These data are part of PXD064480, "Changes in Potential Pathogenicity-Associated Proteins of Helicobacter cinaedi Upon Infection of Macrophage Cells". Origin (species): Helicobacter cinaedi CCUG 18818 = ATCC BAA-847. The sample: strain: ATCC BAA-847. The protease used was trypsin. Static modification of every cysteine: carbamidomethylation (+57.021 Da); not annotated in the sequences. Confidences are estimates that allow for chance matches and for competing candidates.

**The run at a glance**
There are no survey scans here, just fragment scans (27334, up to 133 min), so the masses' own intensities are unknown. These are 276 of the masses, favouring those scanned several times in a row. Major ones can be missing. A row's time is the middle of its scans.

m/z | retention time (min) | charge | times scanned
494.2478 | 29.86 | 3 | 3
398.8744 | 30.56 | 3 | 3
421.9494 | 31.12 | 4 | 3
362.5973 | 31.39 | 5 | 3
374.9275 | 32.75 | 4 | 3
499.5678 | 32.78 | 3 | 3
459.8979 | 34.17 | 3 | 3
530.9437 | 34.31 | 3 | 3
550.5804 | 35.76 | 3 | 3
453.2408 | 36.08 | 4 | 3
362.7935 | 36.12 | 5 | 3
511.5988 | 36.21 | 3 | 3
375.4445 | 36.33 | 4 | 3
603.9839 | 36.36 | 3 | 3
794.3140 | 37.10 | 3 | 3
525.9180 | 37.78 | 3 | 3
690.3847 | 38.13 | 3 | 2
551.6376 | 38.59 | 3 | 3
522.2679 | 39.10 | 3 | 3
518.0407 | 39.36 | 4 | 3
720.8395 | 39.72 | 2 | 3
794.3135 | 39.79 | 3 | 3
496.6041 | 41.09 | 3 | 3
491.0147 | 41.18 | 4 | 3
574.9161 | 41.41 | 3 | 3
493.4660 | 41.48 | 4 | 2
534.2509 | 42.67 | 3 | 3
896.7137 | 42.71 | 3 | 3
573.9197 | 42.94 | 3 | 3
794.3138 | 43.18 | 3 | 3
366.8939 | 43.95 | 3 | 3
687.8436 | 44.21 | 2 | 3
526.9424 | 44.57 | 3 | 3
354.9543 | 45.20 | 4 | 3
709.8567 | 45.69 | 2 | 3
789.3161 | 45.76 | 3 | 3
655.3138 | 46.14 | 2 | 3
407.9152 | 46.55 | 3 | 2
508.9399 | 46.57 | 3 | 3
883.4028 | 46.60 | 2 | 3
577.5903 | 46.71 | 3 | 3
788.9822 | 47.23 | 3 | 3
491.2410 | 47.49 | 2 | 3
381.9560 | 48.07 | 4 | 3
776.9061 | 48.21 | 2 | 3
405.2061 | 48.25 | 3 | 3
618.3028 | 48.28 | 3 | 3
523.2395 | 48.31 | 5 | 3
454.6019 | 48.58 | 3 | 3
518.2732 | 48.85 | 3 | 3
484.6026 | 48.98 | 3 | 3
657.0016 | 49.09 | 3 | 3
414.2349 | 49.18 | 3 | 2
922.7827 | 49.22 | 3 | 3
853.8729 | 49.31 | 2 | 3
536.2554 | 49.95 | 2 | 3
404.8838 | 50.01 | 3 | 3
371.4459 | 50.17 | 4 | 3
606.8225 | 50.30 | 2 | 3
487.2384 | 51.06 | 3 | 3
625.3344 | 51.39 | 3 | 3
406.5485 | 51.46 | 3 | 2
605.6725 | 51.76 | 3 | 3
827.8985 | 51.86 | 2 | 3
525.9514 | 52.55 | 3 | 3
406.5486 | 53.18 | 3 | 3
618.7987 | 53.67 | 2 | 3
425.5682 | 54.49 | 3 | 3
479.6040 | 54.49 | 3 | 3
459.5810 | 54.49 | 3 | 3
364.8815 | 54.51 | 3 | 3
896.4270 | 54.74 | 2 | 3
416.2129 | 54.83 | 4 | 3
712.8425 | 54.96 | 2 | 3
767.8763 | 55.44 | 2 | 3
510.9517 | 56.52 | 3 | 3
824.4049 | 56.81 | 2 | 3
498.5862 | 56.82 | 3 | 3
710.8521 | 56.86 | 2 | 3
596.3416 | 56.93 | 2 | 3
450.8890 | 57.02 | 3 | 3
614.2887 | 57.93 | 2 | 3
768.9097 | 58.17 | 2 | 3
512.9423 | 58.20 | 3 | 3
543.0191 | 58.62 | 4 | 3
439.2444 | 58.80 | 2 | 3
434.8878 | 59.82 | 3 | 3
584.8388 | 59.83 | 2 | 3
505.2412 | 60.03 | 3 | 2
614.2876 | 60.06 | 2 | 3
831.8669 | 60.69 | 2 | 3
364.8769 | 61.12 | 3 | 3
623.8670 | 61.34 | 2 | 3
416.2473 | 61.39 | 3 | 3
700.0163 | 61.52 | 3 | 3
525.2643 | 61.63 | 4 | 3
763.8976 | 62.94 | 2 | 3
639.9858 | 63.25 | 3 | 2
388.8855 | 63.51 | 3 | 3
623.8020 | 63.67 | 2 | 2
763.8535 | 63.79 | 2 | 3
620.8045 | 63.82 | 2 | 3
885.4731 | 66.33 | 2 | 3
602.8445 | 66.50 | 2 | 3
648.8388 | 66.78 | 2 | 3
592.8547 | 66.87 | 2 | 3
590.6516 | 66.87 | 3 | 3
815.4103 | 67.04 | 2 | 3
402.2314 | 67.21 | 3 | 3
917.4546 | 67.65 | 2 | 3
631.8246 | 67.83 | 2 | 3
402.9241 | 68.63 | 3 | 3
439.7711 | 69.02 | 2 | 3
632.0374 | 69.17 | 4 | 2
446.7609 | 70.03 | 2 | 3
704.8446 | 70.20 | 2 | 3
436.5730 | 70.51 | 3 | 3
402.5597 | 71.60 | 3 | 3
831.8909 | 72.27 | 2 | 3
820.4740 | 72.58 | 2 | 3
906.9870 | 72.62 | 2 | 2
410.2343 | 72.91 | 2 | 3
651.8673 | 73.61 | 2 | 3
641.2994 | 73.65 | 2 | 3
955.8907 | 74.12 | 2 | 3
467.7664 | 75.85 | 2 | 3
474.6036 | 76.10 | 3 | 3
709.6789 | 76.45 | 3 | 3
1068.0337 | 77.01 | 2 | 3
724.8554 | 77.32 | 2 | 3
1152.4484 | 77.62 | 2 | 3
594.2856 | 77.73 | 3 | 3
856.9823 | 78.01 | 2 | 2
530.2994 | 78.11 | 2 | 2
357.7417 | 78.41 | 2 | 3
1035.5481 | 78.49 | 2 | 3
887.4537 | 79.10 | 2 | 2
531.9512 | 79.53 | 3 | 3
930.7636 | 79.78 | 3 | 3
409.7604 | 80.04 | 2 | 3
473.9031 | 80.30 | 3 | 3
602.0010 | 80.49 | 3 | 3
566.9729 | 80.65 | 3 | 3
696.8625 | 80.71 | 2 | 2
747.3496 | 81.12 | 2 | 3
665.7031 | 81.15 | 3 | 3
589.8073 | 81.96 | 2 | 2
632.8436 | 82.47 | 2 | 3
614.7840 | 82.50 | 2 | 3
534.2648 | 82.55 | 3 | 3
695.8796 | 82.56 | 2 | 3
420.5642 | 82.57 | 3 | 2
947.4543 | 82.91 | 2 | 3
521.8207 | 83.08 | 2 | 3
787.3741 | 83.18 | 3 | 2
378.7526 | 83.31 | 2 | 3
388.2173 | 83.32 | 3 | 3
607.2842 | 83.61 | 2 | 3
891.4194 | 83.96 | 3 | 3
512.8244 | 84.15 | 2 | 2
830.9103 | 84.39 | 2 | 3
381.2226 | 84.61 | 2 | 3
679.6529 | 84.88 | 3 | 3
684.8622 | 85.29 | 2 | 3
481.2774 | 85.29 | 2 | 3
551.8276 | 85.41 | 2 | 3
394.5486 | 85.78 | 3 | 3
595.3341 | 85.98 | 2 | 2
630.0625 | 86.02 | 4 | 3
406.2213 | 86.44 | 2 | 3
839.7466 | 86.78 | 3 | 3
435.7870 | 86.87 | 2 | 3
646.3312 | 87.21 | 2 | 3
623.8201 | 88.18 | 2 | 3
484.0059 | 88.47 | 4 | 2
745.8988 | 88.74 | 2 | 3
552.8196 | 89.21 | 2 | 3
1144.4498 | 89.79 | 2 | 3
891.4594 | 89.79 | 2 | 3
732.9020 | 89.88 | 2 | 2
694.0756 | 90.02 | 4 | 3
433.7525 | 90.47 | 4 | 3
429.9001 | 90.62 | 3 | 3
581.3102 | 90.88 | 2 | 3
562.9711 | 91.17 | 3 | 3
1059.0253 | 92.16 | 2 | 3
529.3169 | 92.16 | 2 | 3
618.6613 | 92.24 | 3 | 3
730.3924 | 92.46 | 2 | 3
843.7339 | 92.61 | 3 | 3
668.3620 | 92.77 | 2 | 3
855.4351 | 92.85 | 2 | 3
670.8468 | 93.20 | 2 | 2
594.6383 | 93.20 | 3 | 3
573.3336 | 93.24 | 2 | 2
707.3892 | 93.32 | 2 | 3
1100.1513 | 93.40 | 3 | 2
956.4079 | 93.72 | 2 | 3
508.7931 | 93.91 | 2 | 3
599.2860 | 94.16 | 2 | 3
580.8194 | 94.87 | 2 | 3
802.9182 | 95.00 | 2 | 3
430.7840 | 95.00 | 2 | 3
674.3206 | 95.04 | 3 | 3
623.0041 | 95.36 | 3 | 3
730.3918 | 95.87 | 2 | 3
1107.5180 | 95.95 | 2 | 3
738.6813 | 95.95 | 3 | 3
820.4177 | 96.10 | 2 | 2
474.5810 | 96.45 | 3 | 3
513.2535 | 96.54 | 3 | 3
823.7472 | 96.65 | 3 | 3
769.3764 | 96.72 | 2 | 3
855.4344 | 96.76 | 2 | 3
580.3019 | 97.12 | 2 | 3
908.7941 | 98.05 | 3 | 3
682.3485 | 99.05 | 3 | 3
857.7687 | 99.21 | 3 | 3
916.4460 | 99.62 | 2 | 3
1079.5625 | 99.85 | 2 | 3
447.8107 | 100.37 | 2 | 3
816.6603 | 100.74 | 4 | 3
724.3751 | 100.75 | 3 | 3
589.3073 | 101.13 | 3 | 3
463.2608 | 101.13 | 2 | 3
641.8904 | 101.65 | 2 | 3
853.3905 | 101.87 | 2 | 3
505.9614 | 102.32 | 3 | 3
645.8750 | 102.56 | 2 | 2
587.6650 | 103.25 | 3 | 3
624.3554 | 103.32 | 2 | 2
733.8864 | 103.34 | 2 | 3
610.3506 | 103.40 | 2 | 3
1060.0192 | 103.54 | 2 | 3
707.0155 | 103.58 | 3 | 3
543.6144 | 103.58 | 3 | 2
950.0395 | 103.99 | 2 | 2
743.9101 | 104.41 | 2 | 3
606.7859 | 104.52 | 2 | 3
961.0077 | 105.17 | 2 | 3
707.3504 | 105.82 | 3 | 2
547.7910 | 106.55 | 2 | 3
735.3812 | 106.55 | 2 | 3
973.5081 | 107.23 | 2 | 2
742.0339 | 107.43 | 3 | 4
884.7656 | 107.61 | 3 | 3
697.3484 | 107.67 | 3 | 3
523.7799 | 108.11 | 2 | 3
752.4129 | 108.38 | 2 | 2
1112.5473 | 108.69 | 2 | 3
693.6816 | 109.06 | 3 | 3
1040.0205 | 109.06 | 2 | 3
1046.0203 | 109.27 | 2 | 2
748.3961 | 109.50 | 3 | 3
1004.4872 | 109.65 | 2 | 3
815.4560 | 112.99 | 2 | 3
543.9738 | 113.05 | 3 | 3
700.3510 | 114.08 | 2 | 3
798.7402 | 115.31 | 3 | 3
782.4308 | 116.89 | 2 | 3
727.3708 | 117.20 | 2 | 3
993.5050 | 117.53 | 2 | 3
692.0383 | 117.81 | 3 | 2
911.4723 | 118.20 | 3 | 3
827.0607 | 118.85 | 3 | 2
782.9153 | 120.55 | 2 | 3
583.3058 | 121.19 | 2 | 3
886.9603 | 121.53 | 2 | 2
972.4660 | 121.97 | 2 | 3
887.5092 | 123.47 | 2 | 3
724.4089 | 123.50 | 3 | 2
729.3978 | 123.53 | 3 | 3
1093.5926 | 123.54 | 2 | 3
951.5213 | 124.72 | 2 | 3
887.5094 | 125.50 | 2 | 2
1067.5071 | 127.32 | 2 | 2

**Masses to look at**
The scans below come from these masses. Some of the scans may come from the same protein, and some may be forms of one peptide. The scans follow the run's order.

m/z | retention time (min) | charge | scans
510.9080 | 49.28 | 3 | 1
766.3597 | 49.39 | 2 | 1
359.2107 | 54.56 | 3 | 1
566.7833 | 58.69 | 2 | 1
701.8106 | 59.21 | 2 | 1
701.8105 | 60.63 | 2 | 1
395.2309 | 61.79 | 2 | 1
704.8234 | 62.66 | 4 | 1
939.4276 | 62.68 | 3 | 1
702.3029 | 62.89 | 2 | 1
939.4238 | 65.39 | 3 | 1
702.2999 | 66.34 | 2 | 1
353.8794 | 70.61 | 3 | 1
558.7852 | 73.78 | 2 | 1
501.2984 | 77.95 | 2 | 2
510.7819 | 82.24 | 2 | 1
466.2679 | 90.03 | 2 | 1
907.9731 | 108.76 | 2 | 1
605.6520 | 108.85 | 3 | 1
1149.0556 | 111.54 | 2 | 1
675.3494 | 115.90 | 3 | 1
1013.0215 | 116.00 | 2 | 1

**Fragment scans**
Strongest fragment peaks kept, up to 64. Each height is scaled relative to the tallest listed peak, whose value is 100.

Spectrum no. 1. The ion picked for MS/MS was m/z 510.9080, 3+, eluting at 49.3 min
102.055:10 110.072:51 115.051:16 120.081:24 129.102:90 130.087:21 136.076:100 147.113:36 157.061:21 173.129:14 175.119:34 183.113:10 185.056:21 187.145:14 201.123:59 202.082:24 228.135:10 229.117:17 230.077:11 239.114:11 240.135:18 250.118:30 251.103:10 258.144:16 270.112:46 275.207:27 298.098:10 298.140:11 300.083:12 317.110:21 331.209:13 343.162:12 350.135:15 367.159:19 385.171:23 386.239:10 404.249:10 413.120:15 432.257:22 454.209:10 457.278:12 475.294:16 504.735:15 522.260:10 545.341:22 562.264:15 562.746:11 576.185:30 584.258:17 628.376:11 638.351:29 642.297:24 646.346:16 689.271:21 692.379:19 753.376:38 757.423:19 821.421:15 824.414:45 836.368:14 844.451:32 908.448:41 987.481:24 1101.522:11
Matched peaks: 147.113 (y1+ +K); 275.207 (y2+ +K); 404.249 (y3+ +E); 475.294 (y4+ +A); 638.351 (y5+ +Y); 753.376 (y6+ +D); 824.414 (y7+ +A); 987.481 (y8+ +Y); 1101.522 (y9+ +N); 202.082 (b2+ +SN); 317.110 (b3+ +D); 129.102 (y1-H2O+); 130.087 (y1-NH3+); 386.239 (y3-H2O+); 457.278 (y4-H2O+); 185.056 (b2-NH3+); 300.083 (b3-NH3+); 343.162 (int. NDI); 350.135 (int. YAD); 102.055 (imm(E)); 136.076 (imm(Y))
Rank 1: SNDINYADYAEKK - near certain

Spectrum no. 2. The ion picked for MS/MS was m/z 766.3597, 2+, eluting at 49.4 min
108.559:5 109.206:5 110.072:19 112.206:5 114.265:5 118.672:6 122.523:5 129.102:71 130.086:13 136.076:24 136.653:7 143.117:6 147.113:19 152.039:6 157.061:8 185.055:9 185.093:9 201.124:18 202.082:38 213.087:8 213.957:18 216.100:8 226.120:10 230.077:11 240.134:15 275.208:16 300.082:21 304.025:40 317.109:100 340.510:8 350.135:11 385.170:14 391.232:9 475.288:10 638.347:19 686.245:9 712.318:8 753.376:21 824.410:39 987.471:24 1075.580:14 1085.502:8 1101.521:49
Matched peaks: 147.113 (y1+ +K); 275.208 (y2+ +K); 475.288 (y4+ +AE); 638.347 (y5+ +Y); 753.376 (y6+ +D); 824.410 (y7+ +A); 987.471 (y8+ +Y); 1101.521 (y9+ +N); 202.082 (b2+ +SN); 317.109 (b3+ +D); 129.102 (y1-H2O+); 130.086 (y1-NH3+); 185.055 (b2-NH3+); 300.082 (b3-NH3+); 230.077 (int. ND); 350.135 (int. YAD); 136.076 (imm(Y))
Rank 1: SNDINYADYAEKK isolated at M+1 - near certain

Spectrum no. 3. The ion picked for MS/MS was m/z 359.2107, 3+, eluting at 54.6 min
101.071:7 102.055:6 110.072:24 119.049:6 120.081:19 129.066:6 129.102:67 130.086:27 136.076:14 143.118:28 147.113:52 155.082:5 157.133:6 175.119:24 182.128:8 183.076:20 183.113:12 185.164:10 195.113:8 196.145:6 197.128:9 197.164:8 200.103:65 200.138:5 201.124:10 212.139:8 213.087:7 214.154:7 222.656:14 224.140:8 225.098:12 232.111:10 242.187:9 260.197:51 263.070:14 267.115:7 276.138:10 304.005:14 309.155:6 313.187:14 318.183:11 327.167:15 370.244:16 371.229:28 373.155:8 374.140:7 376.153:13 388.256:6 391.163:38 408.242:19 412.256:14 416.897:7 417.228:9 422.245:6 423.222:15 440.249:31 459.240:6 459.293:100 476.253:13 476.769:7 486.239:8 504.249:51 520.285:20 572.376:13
Matched peaks: 147.113 (y1+ +K); 260.197 (y2+ +I); 388.256 (y3+ +Q); 459.293 (y4+ +A); 572.376 (y5+ +L); 276.138 (b2+ +KM[Oxidation]); 391.163 (b3+ +D); 504.249 (b4+ +L); 129.102 (y1-H2O+); 130.086 (y1-NH3+); 242.187 (y2-H2O+); 370.244 (y3-H2O+); 371.229 (y3-NH3+); 212.139 (b2-CH4SO+); 327.167 (b3-CH4SO+); 373.155 (b3-H2O+); 374.140 (b3-NH3+); 440.249 (b4-CH4SO+); 486.239 (b4-H2O+); 476.253 (a4+); 313.187 (int. LAQ); 376.153 (int. M[Oxidation]DL); 101.071 (imm(Q))
Rank 1: KM[Oxidation]DLLAQIK - near certain

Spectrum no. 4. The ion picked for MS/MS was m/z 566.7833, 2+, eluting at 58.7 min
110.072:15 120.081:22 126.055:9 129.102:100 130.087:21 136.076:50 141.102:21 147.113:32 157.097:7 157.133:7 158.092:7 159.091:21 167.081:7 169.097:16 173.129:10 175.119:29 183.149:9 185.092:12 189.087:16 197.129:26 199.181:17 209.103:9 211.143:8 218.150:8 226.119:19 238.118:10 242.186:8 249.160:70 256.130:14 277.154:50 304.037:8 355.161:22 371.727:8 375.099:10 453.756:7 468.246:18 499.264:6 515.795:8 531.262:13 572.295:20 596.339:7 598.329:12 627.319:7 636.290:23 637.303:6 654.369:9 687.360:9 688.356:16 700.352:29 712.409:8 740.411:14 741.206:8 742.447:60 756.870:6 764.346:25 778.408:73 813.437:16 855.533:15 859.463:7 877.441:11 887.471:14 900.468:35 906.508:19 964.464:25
Matched peaks: 175.119 (y1+ +R); 636.290 (y4+ +WM[Oxidation]Q); 764.346 (y5+ +Q); 877.441 (y6+ +I); 964.464 (y7+ +S); 531.262 (y8++ +P); 169.097 (b2+ +AP); 256.130 (b3+ +S); 158.092 (y1-NH3+); 572.295 (y4-CH4SO+); 700.352 (y5-CH4SO+); 813.437 (y6-CH4SO+); 900.468 (y7-CH4SO+); 499.264 (y8-CH4SO++); 238.118 (b3-H2O+); 141.102 (a2+); 159.091 (imm(W))
Rank 1: APSIQWM[Oxidation]QR - near certain

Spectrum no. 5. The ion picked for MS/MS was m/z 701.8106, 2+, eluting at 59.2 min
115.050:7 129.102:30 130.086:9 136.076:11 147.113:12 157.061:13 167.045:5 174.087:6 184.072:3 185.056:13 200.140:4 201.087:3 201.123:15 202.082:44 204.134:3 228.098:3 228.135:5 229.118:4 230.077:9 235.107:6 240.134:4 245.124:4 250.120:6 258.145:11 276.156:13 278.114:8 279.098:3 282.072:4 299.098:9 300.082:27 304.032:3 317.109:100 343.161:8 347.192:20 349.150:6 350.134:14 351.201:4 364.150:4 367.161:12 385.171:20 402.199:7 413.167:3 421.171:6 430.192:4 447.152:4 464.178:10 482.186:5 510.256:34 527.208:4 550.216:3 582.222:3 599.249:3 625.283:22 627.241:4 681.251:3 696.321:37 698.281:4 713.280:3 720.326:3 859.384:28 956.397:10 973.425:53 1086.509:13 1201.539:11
Against scan 1, the neutral mass is about 128.10 Da lighter. Shared peaks include scan 1's b2+, b3+ and y1+. Shifted by that mass: that scan's y3+ to 276.156 (y2+ here), y4+ to 347.192 (y3+ here), y5+ to 510.256 (y4+ here), y6+ to 625.283 (y5+ here), y7+ to 696.321 (y6+ here).
Matched peaks: 147.113 (y1+ +K); 276.156 (y2+ +E); 347.192 (y3+ +A); 510.256 (y4+ +Y); 625.283 (y5+ +D); 696.321 (y6+ +A); 859.384 (y7+ +Y); 973.425 (y8+ +N); 1086.509 (y9+ +I); 1201.539 (y10+ +D); 202.082 (b2+ +SN); 317.109 (b3+ +D); 430.192 (b4+ +I); 129.102 (y1-H2O+); 130.086 (y1-NH3+); 258.145 (y2-H2O+); 956.397 (y8-NH3+); 184.072 (b2-H2O+); 185.056 (b2-NH3+); 299.098 (b3-H2O+); 300.082 (b3-NH3+); 413.167 (b4-NH3+); 527.208 (b5-NH3+); 174.087 (a2+); 402.199 (a4+); 200.140 (int. IN-CO); 201.087 (int. AE); 201.123 (int. DI-CO); 228.135 (int. IN); 229.118 (int. DI); 230.077 (int. ND); 235.107 (int. YA); 250.120 (int. NY-CO); 278.114 (int. NY); 279.098 (int. DY); 343.161 (int. NDI); 349.150 (int. NYA); 350.134 (int. YAD); 364.150 (int. YAE); 421.171 (int. ADYA); 464.178 (int. NYAD); 136.076 (imm(Y))
Rank 1: SNDINYADYAEK - near certain

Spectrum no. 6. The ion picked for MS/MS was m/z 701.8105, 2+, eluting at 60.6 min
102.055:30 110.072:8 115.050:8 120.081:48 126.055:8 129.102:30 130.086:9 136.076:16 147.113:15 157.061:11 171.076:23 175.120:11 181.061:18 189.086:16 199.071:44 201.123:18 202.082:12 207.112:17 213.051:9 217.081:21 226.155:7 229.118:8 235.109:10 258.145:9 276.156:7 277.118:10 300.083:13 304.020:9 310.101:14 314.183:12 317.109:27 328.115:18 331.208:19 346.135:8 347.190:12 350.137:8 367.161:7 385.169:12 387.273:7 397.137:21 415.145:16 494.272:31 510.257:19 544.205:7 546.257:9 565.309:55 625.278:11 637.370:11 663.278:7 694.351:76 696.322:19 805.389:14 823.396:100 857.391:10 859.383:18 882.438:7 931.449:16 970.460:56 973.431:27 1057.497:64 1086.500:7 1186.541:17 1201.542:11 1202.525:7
Same precursor as scan 5. The peaks in common include that scan's y3+, y4+, y5+, y6+, y7+, y8+, y9+ and y10+.
Matched peaks: 147.113 (y1+ +K); 276.156 (y2+ +E); 347.190 (y3+ +A); 510.257 (y4+ +Y); 625.278 (y5+ +D); 696.322 (y6+ +A); 859.383 (y7+ +Y); 973.431 (y8+ +N); 1086.500 (y9+ +I); 1201.542 (y10+ +D); 202.082 (b2+ +SN); 317.109 (b3+ +D); 129.102 (y1-H2O+); 130.086 (y1-NH3+); 258.145 (y2-H2O+); 300.083 (b3-NH3+); 102.055 (imm(E)); 136.076 (imm(Y))
Rank 1: SNDINYADYAEK - near certain

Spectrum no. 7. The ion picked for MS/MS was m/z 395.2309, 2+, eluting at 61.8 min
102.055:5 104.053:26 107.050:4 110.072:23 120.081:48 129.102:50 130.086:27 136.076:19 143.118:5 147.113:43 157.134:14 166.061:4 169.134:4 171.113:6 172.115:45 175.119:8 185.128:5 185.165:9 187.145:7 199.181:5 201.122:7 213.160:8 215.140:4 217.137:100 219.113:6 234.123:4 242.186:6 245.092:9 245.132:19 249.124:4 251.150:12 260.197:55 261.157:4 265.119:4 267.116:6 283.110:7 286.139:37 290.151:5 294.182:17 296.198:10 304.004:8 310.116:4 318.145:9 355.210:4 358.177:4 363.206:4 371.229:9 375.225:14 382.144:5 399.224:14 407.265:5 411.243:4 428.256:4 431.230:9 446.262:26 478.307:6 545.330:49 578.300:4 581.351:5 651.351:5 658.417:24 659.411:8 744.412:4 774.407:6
Matched peaks: 147.113 (y1+ +K); 260.197 (y2+ +L); 375.225 (y3+ +D); 446.262 (y4+ +A); 545.330 (y5+ +V); 658.417 (y6+ +L); 245.132 (b2+ +ML); 129.102 (y1-H2O+); 130.086 (y1-NH3+); 242.186 (y2-H2O+); 217.137 (a2+); 143.118 (int. VA-CO); 171.113 (int. VA); 185.165 (int. LV-CO); 213.160 (int. LV); 286.139 (int. VAD); 399.224 (int. LVAD); 104.053 (imm(M))
Rank 1: MLVADLK - near certain

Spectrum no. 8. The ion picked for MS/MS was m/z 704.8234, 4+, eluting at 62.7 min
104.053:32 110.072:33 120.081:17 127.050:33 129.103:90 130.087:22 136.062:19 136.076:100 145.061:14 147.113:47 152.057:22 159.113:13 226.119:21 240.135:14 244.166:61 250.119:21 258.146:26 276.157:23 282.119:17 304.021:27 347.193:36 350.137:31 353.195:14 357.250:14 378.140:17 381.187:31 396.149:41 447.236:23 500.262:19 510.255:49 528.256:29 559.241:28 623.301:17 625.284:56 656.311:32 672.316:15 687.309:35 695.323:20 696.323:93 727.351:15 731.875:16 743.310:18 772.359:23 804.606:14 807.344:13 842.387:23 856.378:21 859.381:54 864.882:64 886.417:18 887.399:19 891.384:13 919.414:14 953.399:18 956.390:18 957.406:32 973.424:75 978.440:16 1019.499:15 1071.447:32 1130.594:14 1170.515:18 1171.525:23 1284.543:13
Matched peaks: 147.113 (y1+ +K); 276.157 (y2+ +E); 347.193 (y3+ +A); 510.255 (y4+ +Y); 625.284 (y5+ +D); 696.323 (y6+ +A); 859.381 (y7+ +Y); 973.424 (y8+ +N); 381.187 (b4+); 528.256 (b5+ +F); 656.311 (b6+ +Q); 727.351 (b7+ +A); 842.387 (b8+ +D); 957.406 (b9+ +D); 1071.447 (b11+ +GG); 1170.515 (b12+ +V); 1284.543 (b13+ +N); 864.882 (b17++); 978.440 (b19++ +IN); 129.103 (y1-H2O+); 130.087 (y1-NH3+); 258.146 (y2-H2O+); 956.390 (y8-NH3+); 226.119 (b3-H2O+); 856.378 (b17-NH3++); 159.113 (a2+); 353.195 (a4+); 500.262 (a5+); 127.050 (int. SG-H2O); 145.061 (int. SG); 282.119 (int. SGH); 350.137 (int. YAD); 110.072 (imm(H)); 120.081 (imm(F)); 136.076 (imm(Y)); 1171.525 (b12+ 13C)
Rank 1: VSGHFQADDGGVNKSNDINYADYAEK isolated at M+2 - near certain

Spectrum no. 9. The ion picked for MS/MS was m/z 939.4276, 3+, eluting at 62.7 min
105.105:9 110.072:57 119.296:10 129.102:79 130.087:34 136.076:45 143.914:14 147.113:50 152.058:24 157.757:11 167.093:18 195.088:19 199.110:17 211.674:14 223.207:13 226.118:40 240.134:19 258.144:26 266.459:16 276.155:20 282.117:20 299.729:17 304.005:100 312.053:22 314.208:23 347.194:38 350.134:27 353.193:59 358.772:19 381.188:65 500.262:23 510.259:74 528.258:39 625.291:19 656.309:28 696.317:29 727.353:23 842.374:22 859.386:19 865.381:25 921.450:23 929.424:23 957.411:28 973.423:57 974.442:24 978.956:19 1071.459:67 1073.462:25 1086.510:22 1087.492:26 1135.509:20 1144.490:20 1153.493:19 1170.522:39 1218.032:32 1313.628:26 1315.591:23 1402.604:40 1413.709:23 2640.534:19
Matched peaks: 147.113 (y1+ +K); 276.155 (y2+ +E); 347.194 (y3+ +A); 510.259 (y4+ +Y); 625.291 (y5+ +D); 696.317 (y6+ +A); 859.386 (y7+ +Y); 973.423 (y8+ +N); 1086.510 (y9+ +I); 1315.591 (y11+ +ND); 1402.604 (y12+ +S); 929.424 (y17++); 381.188 (b4+); 528.258 (b5+ +F); 656.309 (b6+ +Q); 727.353 (b7+ +A); 842.374 (b8+ +D); 957.411 (b9+ +D); 1071.459 (b11+ +GG); 1170.522 (b12+ +V); 129.102 (y1-H2O+); 130.087 (y1-NH3+); 258.144 (y2-H2O+); 1135.509 (y21-NH3++); 226.118 (b3-H2O+); 1153.493 (b12-NH3+); 1144.490 (b22-NH3++); 353.193 (a4+); 500.262 (a5+); 167.093 (int. GH-CO); 195.088 (int. GH); 350.134 (int. YAD); 110.072 (imm(H)); 136.076 (imm(Y))
Rank 1: VSGHFQADDGGVNKSNDINYADYAEK isolated at M+2 - very likely / VSGHFQADDGGVN[Deamidated]KSNDINYADYAEK isolated at M+1 - long shot
Either deamidation, or the instrument picked a heavier isotope.

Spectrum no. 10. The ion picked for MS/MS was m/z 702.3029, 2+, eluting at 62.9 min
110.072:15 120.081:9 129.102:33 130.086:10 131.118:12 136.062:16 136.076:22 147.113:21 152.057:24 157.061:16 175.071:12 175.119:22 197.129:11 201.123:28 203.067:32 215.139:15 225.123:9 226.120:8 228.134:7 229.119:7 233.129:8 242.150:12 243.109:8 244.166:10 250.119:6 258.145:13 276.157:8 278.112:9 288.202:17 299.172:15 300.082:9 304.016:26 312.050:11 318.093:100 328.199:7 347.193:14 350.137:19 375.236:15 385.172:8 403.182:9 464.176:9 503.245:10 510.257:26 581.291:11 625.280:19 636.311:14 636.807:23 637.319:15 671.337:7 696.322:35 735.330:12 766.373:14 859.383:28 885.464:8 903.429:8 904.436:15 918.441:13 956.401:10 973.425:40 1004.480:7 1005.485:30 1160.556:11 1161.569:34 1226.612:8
Compared with scan 5, the neutral mass is about 0.98 Da heavier. The peaks in common include that scan's y1+, y2+, y3+, y4+, y5+, y6+, y7+ and y8+. Shifted by that mass: that scan's b2+ to 203.067, b3+ to 318.093.
Matched peaks: 147.113 (y1+ +K); 276.157 (y2+ +E); 347.193 (y3+ +A); 510.257 (y4+ +Y); 625.280 (y5+ +D); 696.322 (y6+ +A); 859.383 (y7+ +Y); 973.425 (y8+ +N); 203.067 (b2+ +SN[Deamidated]); 318.093 (b3+ +D); 129.102 (y1-H2O+); 130.086 (y1-NH3+); 258.145 (y2-H2O+); 956.401 (y8-NH3+); 300.082 (b3-H2O+); 175.071 (a2+); 350.137 (int. YAD); 464.176 (int. NYAD); 136.076 (imm(Y))
Rank 1: SN[Deamidated]DINYADYAEK - near certain

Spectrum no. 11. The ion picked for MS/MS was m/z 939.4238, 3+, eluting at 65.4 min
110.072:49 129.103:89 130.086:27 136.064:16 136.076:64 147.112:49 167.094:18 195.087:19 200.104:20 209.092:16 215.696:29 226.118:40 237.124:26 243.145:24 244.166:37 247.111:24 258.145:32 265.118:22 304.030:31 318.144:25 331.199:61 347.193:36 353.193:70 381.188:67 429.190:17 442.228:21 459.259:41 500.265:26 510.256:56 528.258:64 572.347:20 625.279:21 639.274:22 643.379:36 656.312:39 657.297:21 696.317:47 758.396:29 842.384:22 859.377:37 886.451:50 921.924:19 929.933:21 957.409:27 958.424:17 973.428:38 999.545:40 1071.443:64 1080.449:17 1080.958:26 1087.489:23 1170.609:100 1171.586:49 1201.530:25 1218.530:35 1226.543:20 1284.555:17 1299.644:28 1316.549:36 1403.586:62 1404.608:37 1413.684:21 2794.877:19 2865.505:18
Matched peaks: 147.112 (y1+ +K); 347.193 (y3+ +AE); 510.256 (y4+ +Y); 625.279 (y5+ +D); 696.317 (y6+ +A); 859.377 (y7+ +Y); 973.428 (y8+ +N); 1201.530 (y10+ +DI); 1316.549 (y11+ +N[Deamidated]); 1403.586 (y12+ +S); 929.933 (y17++); 381.188 (b4+); 528.258 (b5+ +F); 656.312 (b6+ +Q); 842.384 (b8+ +AD); 957.409 (b9+ +D); 1071.443 (b11+ +GG); 1284.555 (b13+ +VN); 921.924 (b18++); 129.103 (y1-H2O+); 130.086 (y1-NH3+); 258.145 (y2-H2O+); 226.118 (b3-H2O+); 1087.489 (b21-NH3++); 1226.543 (b23-NH3++); 353.193 (a4+); 167.094 (int. GH-CO); 195.087 (int. GH); 200.104 (int. QA); 243.145 (int. NK); 429.190 (int. SGHF); 110.072 (imm(H)); 136.076 (imm(Y))
Rank 1: VSGHFQADDGGVNKSN[Deamidated]DINYADYAEK isolated at M+1 - very likely

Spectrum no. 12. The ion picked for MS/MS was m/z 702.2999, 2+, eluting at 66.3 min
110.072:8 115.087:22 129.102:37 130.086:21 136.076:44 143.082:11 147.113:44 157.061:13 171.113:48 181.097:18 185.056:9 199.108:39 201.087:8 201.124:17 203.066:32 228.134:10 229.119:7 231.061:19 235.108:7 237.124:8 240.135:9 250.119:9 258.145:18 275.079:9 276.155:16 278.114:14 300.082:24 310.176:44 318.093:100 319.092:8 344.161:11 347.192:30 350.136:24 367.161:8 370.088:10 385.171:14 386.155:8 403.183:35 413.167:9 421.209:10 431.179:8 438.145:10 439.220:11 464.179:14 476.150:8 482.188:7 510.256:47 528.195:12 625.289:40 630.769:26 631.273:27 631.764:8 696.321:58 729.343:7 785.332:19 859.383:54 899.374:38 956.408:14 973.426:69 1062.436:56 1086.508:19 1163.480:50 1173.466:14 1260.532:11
The same precursor as scan 10, but 3 min later. The peaks in common include that scan's y1+, y2+, y3+, y4+, y5+, y6+, y7+ and y8+.
Matched peaks: 147.113 (y1+ +K); 276.155 (y2+ +E); 347.192 (y3+ +A); 510.256 (y4+ +Y); 625.289 (y5+ +D); 696.321 (y6+ +A); 859.383 (y7+ +Y); 973.426 (y8+ +N); 1086.508 (y9+ +I); 203.066 (b2+ +SN[Deamidated]); 318.093 (b3+ +D); 431.179 (b4+ +I); 129.102 (y1-H2O+); 130.086 (y1-NH3+); 258.145 (y2-H2O+); 956.408 (y8-NH3+); 185.056 (b2-H2O+); 300.082 (b3-H2O+); 413.167 (b4-H2O+); 528.195 (b5-NH3+); 403.183 (a4+); 201.087 (int. AE); 201.124 (int. DI-CO); 228.134 (int. IN); 229.119 (int. DI); 231.061 (int. N[Deamidated]D); 235.108 (int. YA); 250.119 (int. NY-CO); 278.114 (int. NY); 350.136 (int. YAD); 464.179 (int. NYAD); 136.076 (imm(Y))
Rank 1: SN[Deamidated]DINYADYAEK - near certain

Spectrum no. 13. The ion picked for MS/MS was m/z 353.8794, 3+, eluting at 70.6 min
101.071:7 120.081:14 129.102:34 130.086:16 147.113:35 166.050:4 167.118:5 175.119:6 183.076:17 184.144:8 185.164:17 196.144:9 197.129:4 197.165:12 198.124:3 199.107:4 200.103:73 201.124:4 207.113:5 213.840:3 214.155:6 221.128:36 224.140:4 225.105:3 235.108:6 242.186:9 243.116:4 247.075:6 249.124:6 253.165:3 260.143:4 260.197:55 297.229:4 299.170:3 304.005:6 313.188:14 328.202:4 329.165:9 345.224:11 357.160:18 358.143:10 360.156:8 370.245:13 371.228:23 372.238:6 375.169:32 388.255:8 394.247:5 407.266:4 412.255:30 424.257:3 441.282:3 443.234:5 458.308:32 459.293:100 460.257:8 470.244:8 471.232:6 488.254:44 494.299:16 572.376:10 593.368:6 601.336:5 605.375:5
Compared with scan 3, the neutral mass is about 15.99 Da lighter. Recurring here: that scan's y1+, y2+, y3+, y4+ and y5+. Shifted by that mass: that scan's b2+ to 260.143, b3+ to 375.169, b4+ to 488.254.
Matched peaks: 147.113 (y1+ +K); 260.197 (y2+ +I); 388.255 (y3+ +Q); 459.293 (y4+ +A); 572.376 (y5+ +L); 260.143 (b2+ +KM); 375.169 (b3+ +D); 488.254 (b4+ +L); 601.336 (b5+ +L); 129.102 (y1-H2O+); 130.086 (y1-NH3+); 242.186 (y2-H2O+); 370.245 (y3-H2O+); 371.228 (y3-NH3+); 441.282 (y4-H2O+); 243.116 (b2-NH3+); 357.160 (b3-H2O+); 358.143 (b3-NH3+); 470.244 (b4-H2O+); 471.232 (b4-NH3+); 460.257 (a4+); 200.103 (int. AQ); 247.075 (int. MD); 313.188 (int. LAQ); 360.156 (int. MDL); 101.071 (imm(Q))
Rank 1: KMDLLAQIK - near certain

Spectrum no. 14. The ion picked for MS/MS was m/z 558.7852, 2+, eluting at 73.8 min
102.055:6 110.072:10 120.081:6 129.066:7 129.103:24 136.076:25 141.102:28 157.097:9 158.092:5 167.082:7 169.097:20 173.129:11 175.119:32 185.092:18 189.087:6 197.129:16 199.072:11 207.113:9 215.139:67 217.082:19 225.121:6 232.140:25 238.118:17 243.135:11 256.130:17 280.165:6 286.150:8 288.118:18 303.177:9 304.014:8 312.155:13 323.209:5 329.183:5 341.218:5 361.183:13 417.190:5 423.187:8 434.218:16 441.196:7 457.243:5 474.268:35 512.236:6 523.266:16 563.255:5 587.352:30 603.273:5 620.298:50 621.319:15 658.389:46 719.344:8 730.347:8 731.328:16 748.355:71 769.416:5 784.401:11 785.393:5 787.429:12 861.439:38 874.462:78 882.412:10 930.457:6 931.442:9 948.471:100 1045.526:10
Relative to scan 4, this peptide measures about 16.00 Da lighter. Shared peaks include that scan's b2+, b3+ and y1+. Moved by the same mass, divided by the ion's charge: that scan's y4+ to 620.298, y5+ to 748.355, y6+ to 861.439, y7+ to 948.471, y8++ to 523.266.
Matched peaks: 175.119 (y1+ +R); 303.177 (y2+ +Q); 434.218 (y3+ +M); 620.298 (y4+ +W); 748.355 (y5+ +Q); 861.439 (y6+ +I); 948.471 (y7+ +S); 1045.526 (y8+ +P); 523.266 (y8++); 169.097 (b2+ +AP); 256.130 (b3+ +S); 158.092 (y1-NH3+); 286.150 (y2-NH3+); 417.190 (y3-NH3+); 603.273 (y4-NH3+); 731.328 (y5-NH3+); 930.457 (y7-H2O+); 931.442 (y7-NH3+); 238.118 (b3-H2O+); 141.102 (a2+); 157.097 (int. PS-CO); 167.082 (int. PS-H2O); 185.092 (int. PS); 329.183 (int. SIQ)
Rank 1: APSIQWMQR - near certain
Further peaks fit a co-eluting peptide: EISEAILEGR (2+, m/z 558.80): 232.140 (y2+); 243.135 (b2+); 361.183 (y3+); 474.268 (y4+); 587.352 (y5+); 658.389 (y6+); 787.429 (y7+); 874.462 (y8+)

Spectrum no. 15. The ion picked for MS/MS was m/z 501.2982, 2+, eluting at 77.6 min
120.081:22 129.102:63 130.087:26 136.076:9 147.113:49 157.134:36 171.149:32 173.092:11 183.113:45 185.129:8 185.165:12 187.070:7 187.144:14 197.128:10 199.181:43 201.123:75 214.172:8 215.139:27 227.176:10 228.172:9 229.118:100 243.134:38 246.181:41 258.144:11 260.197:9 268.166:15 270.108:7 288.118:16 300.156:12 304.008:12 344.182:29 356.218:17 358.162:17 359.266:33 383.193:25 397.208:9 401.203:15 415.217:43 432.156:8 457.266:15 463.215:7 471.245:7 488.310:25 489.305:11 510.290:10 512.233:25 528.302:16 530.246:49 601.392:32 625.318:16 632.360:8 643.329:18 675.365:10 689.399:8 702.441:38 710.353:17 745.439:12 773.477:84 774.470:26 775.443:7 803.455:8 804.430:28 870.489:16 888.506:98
Matched peaks: 147.113 (y1+ +K); 246.181 (y2+ +V); 359.266 (y3+ +I); 488.310 (y4+ +E); 601.392 (y5+ +L); 702.441 (y6+ +T); 773.477 (y7+ +A); 888.506 (y8+ +D); 229.118 (b2+ +ID); 300.156 (b3+ +A); 401.203 (b4+ +T); 643.329 (b6+ +LE); 129.102 (y1-H2O+); 130.087 (y1-NH3+); 228.172 (y2-H2O+); 870.489 (y8-H2O+); 383.193 (b4-H2O+); 625.318 (b6-H2O+); 201.123 (a2+); 173.092 (int. AT); 187.070 (int. DA); 187.144 (int. TL-CO); 197.128 (int. TL-H2O); 215.139 (int. TL); 243.134 (int. LE); 270.108 (int. DAT-H2O); 288.118 (int. DAT); 344.182 (int. TLE); 356.218 (int. LEI); 415.217 (int. ATLE); 457.266 (int. TLEI)
Rank 1: IDATLEIVK - near certain

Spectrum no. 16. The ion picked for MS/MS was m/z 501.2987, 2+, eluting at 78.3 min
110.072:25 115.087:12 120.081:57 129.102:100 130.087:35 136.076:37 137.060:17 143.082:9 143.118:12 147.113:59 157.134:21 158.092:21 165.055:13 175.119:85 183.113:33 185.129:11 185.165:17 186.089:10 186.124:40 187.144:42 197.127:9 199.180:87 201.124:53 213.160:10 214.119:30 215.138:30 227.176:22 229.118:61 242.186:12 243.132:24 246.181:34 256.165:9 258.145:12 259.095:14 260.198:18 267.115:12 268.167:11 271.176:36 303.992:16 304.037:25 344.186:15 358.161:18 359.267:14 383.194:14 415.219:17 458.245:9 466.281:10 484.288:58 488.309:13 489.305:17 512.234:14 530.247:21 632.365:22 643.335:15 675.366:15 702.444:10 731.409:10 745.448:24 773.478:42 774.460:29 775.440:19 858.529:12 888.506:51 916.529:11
Same precursor as scan 15. Shared peaks include scan 15's b6+, y1+, y2+, y3+, y4+, y6+, y7+ and y8+.
Matched peaks: 147.113 (y1+ +K); 246.181 (y2+ +V); 359.267 (y3+ +I); 488.309 (y4+ +E); 702.444 (y6+ +TL); 773.478 (y7+ +A); 888.506 (y8+ +D); 229.118 (b2+ +ID); 643.335 (b6+); 129.102 (y1-H2O+); 130.087 (y1-NH3+); 383.194 (b4-H2O+); 201.124 (a2+); 415.219 (int. ATLE)
Rank 1: IDATLEIVK - near certain

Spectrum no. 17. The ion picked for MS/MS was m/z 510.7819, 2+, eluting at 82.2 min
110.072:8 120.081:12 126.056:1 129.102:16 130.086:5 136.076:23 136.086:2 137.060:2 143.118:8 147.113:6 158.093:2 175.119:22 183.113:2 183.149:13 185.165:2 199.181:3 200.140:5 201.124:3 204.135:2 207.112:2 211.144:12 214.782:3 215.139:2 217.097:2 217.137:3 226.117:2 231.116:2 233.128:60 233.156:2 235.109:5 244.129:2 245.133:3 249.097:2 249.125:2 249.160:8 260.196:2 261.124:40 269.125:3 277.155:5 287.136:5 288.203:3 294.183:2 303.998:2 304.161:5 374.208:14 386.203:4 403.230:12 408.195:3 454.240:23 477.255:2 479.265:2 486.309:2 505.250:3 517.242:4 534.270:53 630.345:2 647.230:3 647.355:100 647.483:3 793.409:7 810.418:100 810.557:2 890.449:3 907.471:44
Matched peaks: 175.119 (y1+ +R); 304.161 (y2+ +E); 403.230 (y3+ +V); 534.270 (y4+ +M); 647.355 (y5+ +I); 810.418 (y6+ +Y); 907.471 (y7+ +P); 454.240 (y7++); 211.144 (b2+ +IP); 374.208 (b3+ +Y); 158.093 (y1-NH3+); 287.136 (y2-NH3+); 386.203 (y3-NH3+); 517.242 (y4-NH3+); 890.449 (y7-NH3+); 183.149 (a2+); 217.137 (int. IM-CO); 231.116 (int. MV); 233.128 (int. PY-CO); 245.133 (int. IM); 249.160 (int. YI-CO); 261.124 (int. PY); 277.155 (int. YI); 408.195 (int. YIM); 505.250 (int. PYIM); 136.076 (imm(Y))
Rank 1: IPYIMVER - near certain

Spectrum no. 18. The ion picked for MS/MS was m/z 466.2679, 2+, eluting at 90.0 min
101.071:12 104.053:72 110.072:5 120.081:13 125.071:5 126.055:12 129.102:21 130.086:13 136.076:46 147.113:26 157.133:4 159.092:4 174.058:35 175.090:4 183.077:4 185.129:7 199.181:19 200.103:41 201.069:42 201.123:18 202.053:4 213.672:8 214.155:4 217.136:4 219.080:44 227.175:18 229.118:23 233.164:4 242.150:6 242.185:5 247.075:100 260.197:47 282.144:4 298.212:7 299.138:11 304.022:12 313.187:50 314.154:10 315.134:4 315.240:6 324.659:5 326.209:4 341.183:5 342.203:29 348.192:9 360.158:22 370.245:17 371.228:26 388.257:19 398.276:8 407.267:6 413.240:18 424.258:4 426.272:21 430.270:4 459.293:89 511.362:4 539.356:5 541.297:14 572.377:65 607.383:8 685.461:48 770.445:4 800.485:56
Against scan 13, this peptide measures about 128.10 Da lighter. Recurring here: scan 13's y1+, y2+, y3+, y4+ and y5+. Shifted by that mass: that scan's b3+ to 247.075 (b2+ here), b4+ to 360.158 (b3+ here).
Matched peaks: 147.113 (y1+ +K); 260.197 (y2+ +I); 388.257 (y3+ +Q); 459.293 (y4+ +A); 572.377 (y5+ +L); 685.461 (y6+ +L); 800.485 (y7+ +D); 247.075 (b2+ +MD); 360.158 (b3+ +L); 129.102 (y1-H2O+); 130.086 (y1-NH3+); 242.185 (y2-H2O+); 370.245 (y3-H2O+); 371.228 (y3-NH3+); 219.080 (a2+); 157.133 (int. LA-CO); 185.129 (int. LA); 199.181 (int. LL-CO); 200.103 (int. AQ); 201.123 (int. DL-CO); 214.155 (int. QI-CO); 227.175 (int. LL); 229.118 (int. DL); 242.150 (int. QI); 298.212 (int. LLA); 313.187 (int. LAQ); 342.203 (int. DLL); 413.240 (int. DLLA); 426.272 (int. LLAQ); 101.071 (imm(Q)); 104.053 (imm(M))
Rank 1: MDLLAQIK - near certain

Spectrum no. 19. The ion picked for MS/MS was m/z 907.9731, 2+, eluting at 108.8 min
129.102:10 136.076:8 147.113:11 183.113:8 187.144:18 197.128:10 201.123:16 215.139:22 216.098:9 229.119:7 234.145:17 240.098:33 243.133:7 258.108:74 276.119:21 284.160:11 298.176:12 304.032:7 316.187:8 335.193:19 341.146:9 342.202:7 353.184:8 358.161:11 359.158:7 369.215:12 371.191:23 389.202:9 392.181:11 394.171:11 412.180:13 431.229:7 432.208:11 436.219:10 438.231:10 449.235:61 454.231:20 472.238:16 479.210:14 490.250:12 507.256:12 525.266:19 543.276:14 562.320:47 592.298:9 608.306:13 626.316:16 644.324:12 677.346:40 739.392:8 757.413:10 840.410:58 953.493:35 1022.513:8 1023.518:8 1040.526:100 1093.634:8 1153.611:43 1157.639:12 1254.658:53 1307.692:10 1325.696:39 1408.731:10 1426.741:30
Matched peaks: 147.113 (y1+ +K); 234.145 (y2+ +S); 335.193 (y3+ +T); 449.235 (y4+ +N); 562.320 (y5+ +I); 677.346 (y6+ +D); 840.410 (y7+ +Y); 953.493 (y8+ +L); 1040.526 (y9+ +S); 1153.611 (y10+ +L); 1254.658 (y11+ +T); 1325.696 (y12+ +A); 1426.741 (y13+ +T); 276.119 (b3+ +SST); 389.202 (b4+ +L); 490.250 (b5+ +T); 129.102 (y1-H2O+); 431.229 (y4-H2O+); 432.208 (y4-NH3+); 1022.513 (y9-H2O+); 1307.692 (y12-H2O+); 1408.731 (y13-H2O+); 258.108 (b3-H2O+); 371.191 (b4-H2O+); 472.238 (b5-H2O+); 543.276 (b6-H2O+); 644.324 (b7-H2O+); 757.413 (b8-H2O+); 183.113 (int. LS-H2O); 187.144 (int. TL-CO); 197.128 (int. TL-H2O); 201.123 (int. LS); 215.139 (int. TL); 216.098 (int. NT); 229.119 (int. DI); 298.176 (int. TLT-H2O); 316.187 (int. TLT); 392.181 (int. LYD); 479.210 (int. SLYD); 136.076 (imm(Y)); 1023.518 (y9-H2O+ 13C)
Rank 1: SSTLTATLSLYDINTSK - near certain

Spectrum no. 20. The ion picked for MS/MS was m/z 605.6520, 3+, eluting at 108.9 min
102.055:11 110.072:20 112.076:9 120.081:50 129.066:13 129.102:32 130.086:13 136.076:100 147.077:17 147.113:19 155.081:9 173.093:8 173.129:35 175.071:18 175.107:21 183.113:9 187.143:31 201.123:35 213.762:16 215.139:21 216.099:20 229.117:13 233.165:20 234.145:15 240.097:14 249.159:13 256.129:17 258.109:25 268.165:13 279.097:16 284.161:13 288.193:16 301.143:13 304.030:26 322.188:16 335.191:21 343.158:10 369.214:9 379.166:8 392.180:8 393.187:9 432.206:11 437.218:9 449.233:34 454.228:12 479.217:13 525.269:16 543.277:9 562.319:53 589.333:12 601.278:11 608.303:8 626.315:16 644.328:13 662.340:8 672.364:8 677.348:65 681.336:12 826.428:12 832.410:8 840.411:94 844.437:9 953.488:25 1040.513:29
Same neutral mass as scan 19, at another charge and at about the same time. Shared peaks include scan 19's y2+, y3+, y4+, y5+, y6+, y7+, y8+ and y9+.
Matched peaks: 147.113 (y1+ +K); 234.145 (y2+ +S); 335.191 (y3+ +T); 449.233 (y4+ +N); 562.319 (y5+ +I); 677.348 (y6+ +D); 840.411 (y7+ +Y); 953.488 (y8+ +L); 1040.513 (y9+ +S); 175.071 (b2+ +SS); 662.340 (b7+); 129.102 (y1-H2O+); 130.086 (y1-NH3+); 432.206 (y4-NH3+); 258.109 (b3-H2O+); 543.277 (b6-H2O+); 644.328 (b7-H2O+); 844.437 (b9-H2O+); 147.077 (a2+); 155.081 (int. TA-H2O); 173.093 (int. TA); 173.129 (int. LS-CO); 183.113 (int. LS-H2O); 187.143 (int. TL-CO); 201.123 (int. LS); 215.139 (int. TL); 216.099 (int. NT); 229.117 (int. DI); 279.097 (int. YD); 392.180 (int. LYD); 479.217 (int. SLYD); 136.076 (imm(Y))
Rank 1: SSTLTATLSLYDINTSK - near certain

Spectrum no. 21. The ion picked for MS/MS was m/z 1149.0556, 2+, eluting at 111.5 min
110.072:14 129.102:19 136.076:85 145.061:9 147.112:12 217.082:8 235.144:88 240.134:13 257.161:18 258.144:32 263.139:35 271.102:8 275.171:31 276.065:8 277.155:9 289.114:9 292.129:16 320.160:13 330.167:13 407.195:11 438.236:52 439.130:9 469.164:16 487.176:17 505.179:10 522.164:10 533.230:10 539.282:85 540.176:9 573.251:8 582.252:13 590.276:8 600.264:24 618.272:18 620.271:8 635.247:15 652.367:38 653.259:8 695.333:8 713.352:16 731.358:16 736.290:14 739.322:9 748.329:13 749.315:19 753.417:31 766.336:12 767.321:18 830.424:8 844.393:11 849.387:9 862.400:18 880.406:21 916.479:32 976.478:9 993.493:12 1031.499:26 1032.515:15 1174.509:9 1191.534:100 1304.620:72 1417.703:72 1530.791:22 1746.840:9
Matched peaks: 147.112 (y1+ +K); 275.171 (y2+ +Q); 438.236 (y3+ +Y); 539.282 (y4+ +T); 652.367 (y5+ +L); 753.417 (y6+ +T); 916.479 (y7+ +Y); 1031.499 (y8+ +D); 1191.534 (y9+ +C); 1304.620 (y10+ +I); 1417.703 (y11+ +L); 1530.791 (y12+ +I); 830.424 (y13++ +E); 1746.840 (y14+ +S); 263.139 (b2+ +YV); 320.160 (b3+ +G); 407.195 (b4+ +S); 767.321 (b8+); 880.406 (b9+ +I); 993.493 (b10+ +L); 129.102 (y1-H2O+); 257.161 (y2-H2O+); 258.144 (y2-NH3+); 1174.509 (y9-NH3+); 533.230 (b6-H2O+); 620.271 (b7-H2O+); 749.315 (b8-H2O+); 862.400 (b9-H2O+); 235.144 (a2+); 739.322 (a8+); 145.061 (int. GS); 217.082 (int. SE); 276.065 (int. CD); 289.114 (int. GSGS); 292.129 (int. YQ); 330.167 (int. SEI); 439.130 (int. CDY); 540.176 (int. CDYT); 136.076 (imm(Y))
Rank 1: YVGSGSSEILICDYTLTYQK - near certain

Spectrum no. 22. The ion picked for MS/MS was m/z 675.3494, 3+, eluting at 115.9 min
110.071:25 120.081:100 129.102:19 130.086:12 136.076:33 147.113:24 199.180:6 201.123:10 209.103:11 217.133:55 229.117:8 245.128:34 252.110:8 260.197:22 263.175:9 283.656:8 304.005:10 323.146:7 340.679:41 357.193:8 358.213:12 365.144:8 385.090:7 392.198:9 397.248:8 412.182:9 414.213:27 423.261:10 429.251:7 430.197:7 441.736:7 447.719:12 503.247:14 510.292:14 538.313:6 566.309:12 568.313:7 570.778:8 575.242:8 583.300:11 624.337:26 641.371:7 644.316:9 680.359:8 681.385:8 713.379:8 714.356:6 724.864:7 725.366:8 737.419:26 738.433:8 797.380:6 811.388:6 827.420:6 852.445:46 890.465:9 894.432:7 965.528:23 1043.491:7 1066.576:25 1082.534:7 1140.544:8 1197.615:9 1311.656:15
Matched peaks: 147.113 (y1+ +K); 260.197 (y2+ +I); 423.261 (y3+ +Y); 510.292 (y4+ +S); 624.337 (y5+ +N); 737.419 (y6+ +I); 852.445 (y7+ +D); 965.528 (y8+ +I); 1066.576 (y9+ +T); 1197.615 (y10+ +M); 1311.656 (y11+ +N); 724.864 (y12++ +H); 890.465 (y15++ +FLA); 245.128 (b2+ +FP); 392.198 (b3+ +F); 713.379 (b6+ +LAH); 357.193 (b6++); 827.420 (b7+ +N); 414.213 (b7++); 644.316 (b11++); 129.102 (y1-H2O+); 130.086 (y1-NH3+); 217.133 (a2+); 201.123 (int. ID-CO); 209.103 (int. AH); 229.117 (int. ID); 252.110 (int. HN); 323.146 (int. AHN); 358.213 (int. PFL); 365.144 (int. NSY); 429.251 (int. PFLA); 566.309 (int. PFLAH); 110.071 (imm(H)); 120.081 (imm(F)); 136.076 (imm(Y)); 725.366 (y12++ 13C)
Rank 1: FPFLAHNMTIDINSYIK - near certain

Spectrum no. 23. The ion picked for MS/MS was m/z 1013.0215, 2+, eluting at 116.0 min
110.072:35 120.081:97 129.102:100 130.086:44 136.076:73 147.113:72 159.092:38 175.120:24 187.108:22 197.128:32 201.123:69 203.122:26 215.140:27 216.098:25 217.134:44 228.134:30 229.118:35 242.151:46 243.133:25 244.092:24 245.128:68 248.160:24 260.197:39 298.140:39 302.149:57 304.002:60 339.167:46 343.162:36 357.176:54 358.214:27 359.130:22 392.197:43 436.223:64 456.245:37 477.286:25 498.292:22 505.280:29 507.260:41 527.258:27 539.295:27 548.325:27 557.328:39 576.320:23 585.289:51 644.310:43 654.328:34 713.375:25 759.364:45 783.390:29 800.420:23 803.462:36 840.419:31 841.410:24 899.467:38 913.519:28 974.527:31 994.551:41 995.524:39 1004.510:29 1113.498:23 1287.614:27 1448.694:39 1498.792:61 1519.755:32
Matched peaks: 147.113 (y1+ +K); 260.197 (y2+ +I); 1519.755 (y13+); 245.128 (b2+ +FP); 392.197 (b3+ +F); 505.280 (b4+ +L); 576.320 (b5+ +A); 713.375 (b6+ +H); 1287.614 (b11+); 644.310 (b11++); 129.102 (y1-H2O+); 130.086 (y1-NH3+); 217.134 (a2+); 477.286 (a4+); 548.325 (a5+); 343.162 (int. DIN); 358.214 (int. PFL); 456.245 (int. IDIN); 110.072 (imm(H)); 120.081 (imm(F)); 136.076 (imm(Y))
Rank 1: FPFLAHNMTIDINSYIK isolated at M+1 - near certain

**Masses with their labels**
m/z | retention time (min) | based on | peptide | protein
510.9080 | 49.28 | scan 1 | SNDINYADYAEKK | tolB
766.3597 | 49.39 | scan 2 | SNDINYADYAEKK isolated at M+1 | tolB
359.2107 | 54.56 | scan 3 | KM[Oxidation]DLLAQIK | tolB
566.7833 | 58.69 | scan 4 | APSIQWM[Oxidation]QR | tolB
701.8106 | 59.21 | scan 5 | SNDINYADYAEK | tolB
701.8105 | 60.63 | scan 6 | SNDINYADYAEK | tolB
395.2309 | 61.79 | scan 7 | MLVADLK | tolB
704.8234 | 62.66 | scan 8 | VSGHFQADDGGVNKSNDINYADYAEK isolated at M+2 | tolB
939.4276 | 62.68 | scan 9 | VSGHFQADDGGVNKSNDINYADYAEK isolated at M+2 | tolB
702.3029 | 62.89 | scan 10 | SN[Deamidated]DINYADYAEK | tolB
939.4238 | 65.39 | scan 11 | VSGHFQADDGGVNKSN[Deamidated]DINYADYAEK isolated at M+1 | tolB
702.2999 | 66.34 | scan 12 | SN[Deamidated]DINYADYAEK | tolB
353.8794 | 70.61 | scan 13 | KMDLLAQIK | tolB
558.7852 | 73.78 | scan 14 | APSIQWMQR | tolB
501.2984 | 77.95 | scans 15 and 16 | IDATLEIVK | tolB
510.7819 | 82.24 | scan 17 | IPYIMVER | tolB
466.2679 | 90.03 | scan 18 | MDLLAQIK | tolB
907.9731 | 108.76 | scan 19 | SSTLTATLSLYDINTSK | tolB
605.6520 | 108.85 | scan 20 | SSTLTATLSLYDINTSK | tolB
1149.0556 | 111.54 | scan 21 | YVGSGSSEILICDYTLTYQK | tolB
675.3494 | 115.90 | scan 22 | FPFLAHNMTIDINSYIK | tolB
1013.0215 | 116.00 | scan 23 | FPFLAHNMTIDINSYIK isolated at M+1 | tolB

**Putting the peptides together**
- Scans 1, 2, 3, 4, 5, 6, 7, 8, 9, 10, 11, 12, 13, 14, 15, 16, 17, 18, 19, 20, 21, 22 and 23: 12 peptides of Tol-Pal system beta propeller repeat protein TolB (tolB, A0AAI8MJC0). These scans cover residues 17-25, 30-37, 52-93, 97-113, 128-153 and 160-179 of its 417 residues.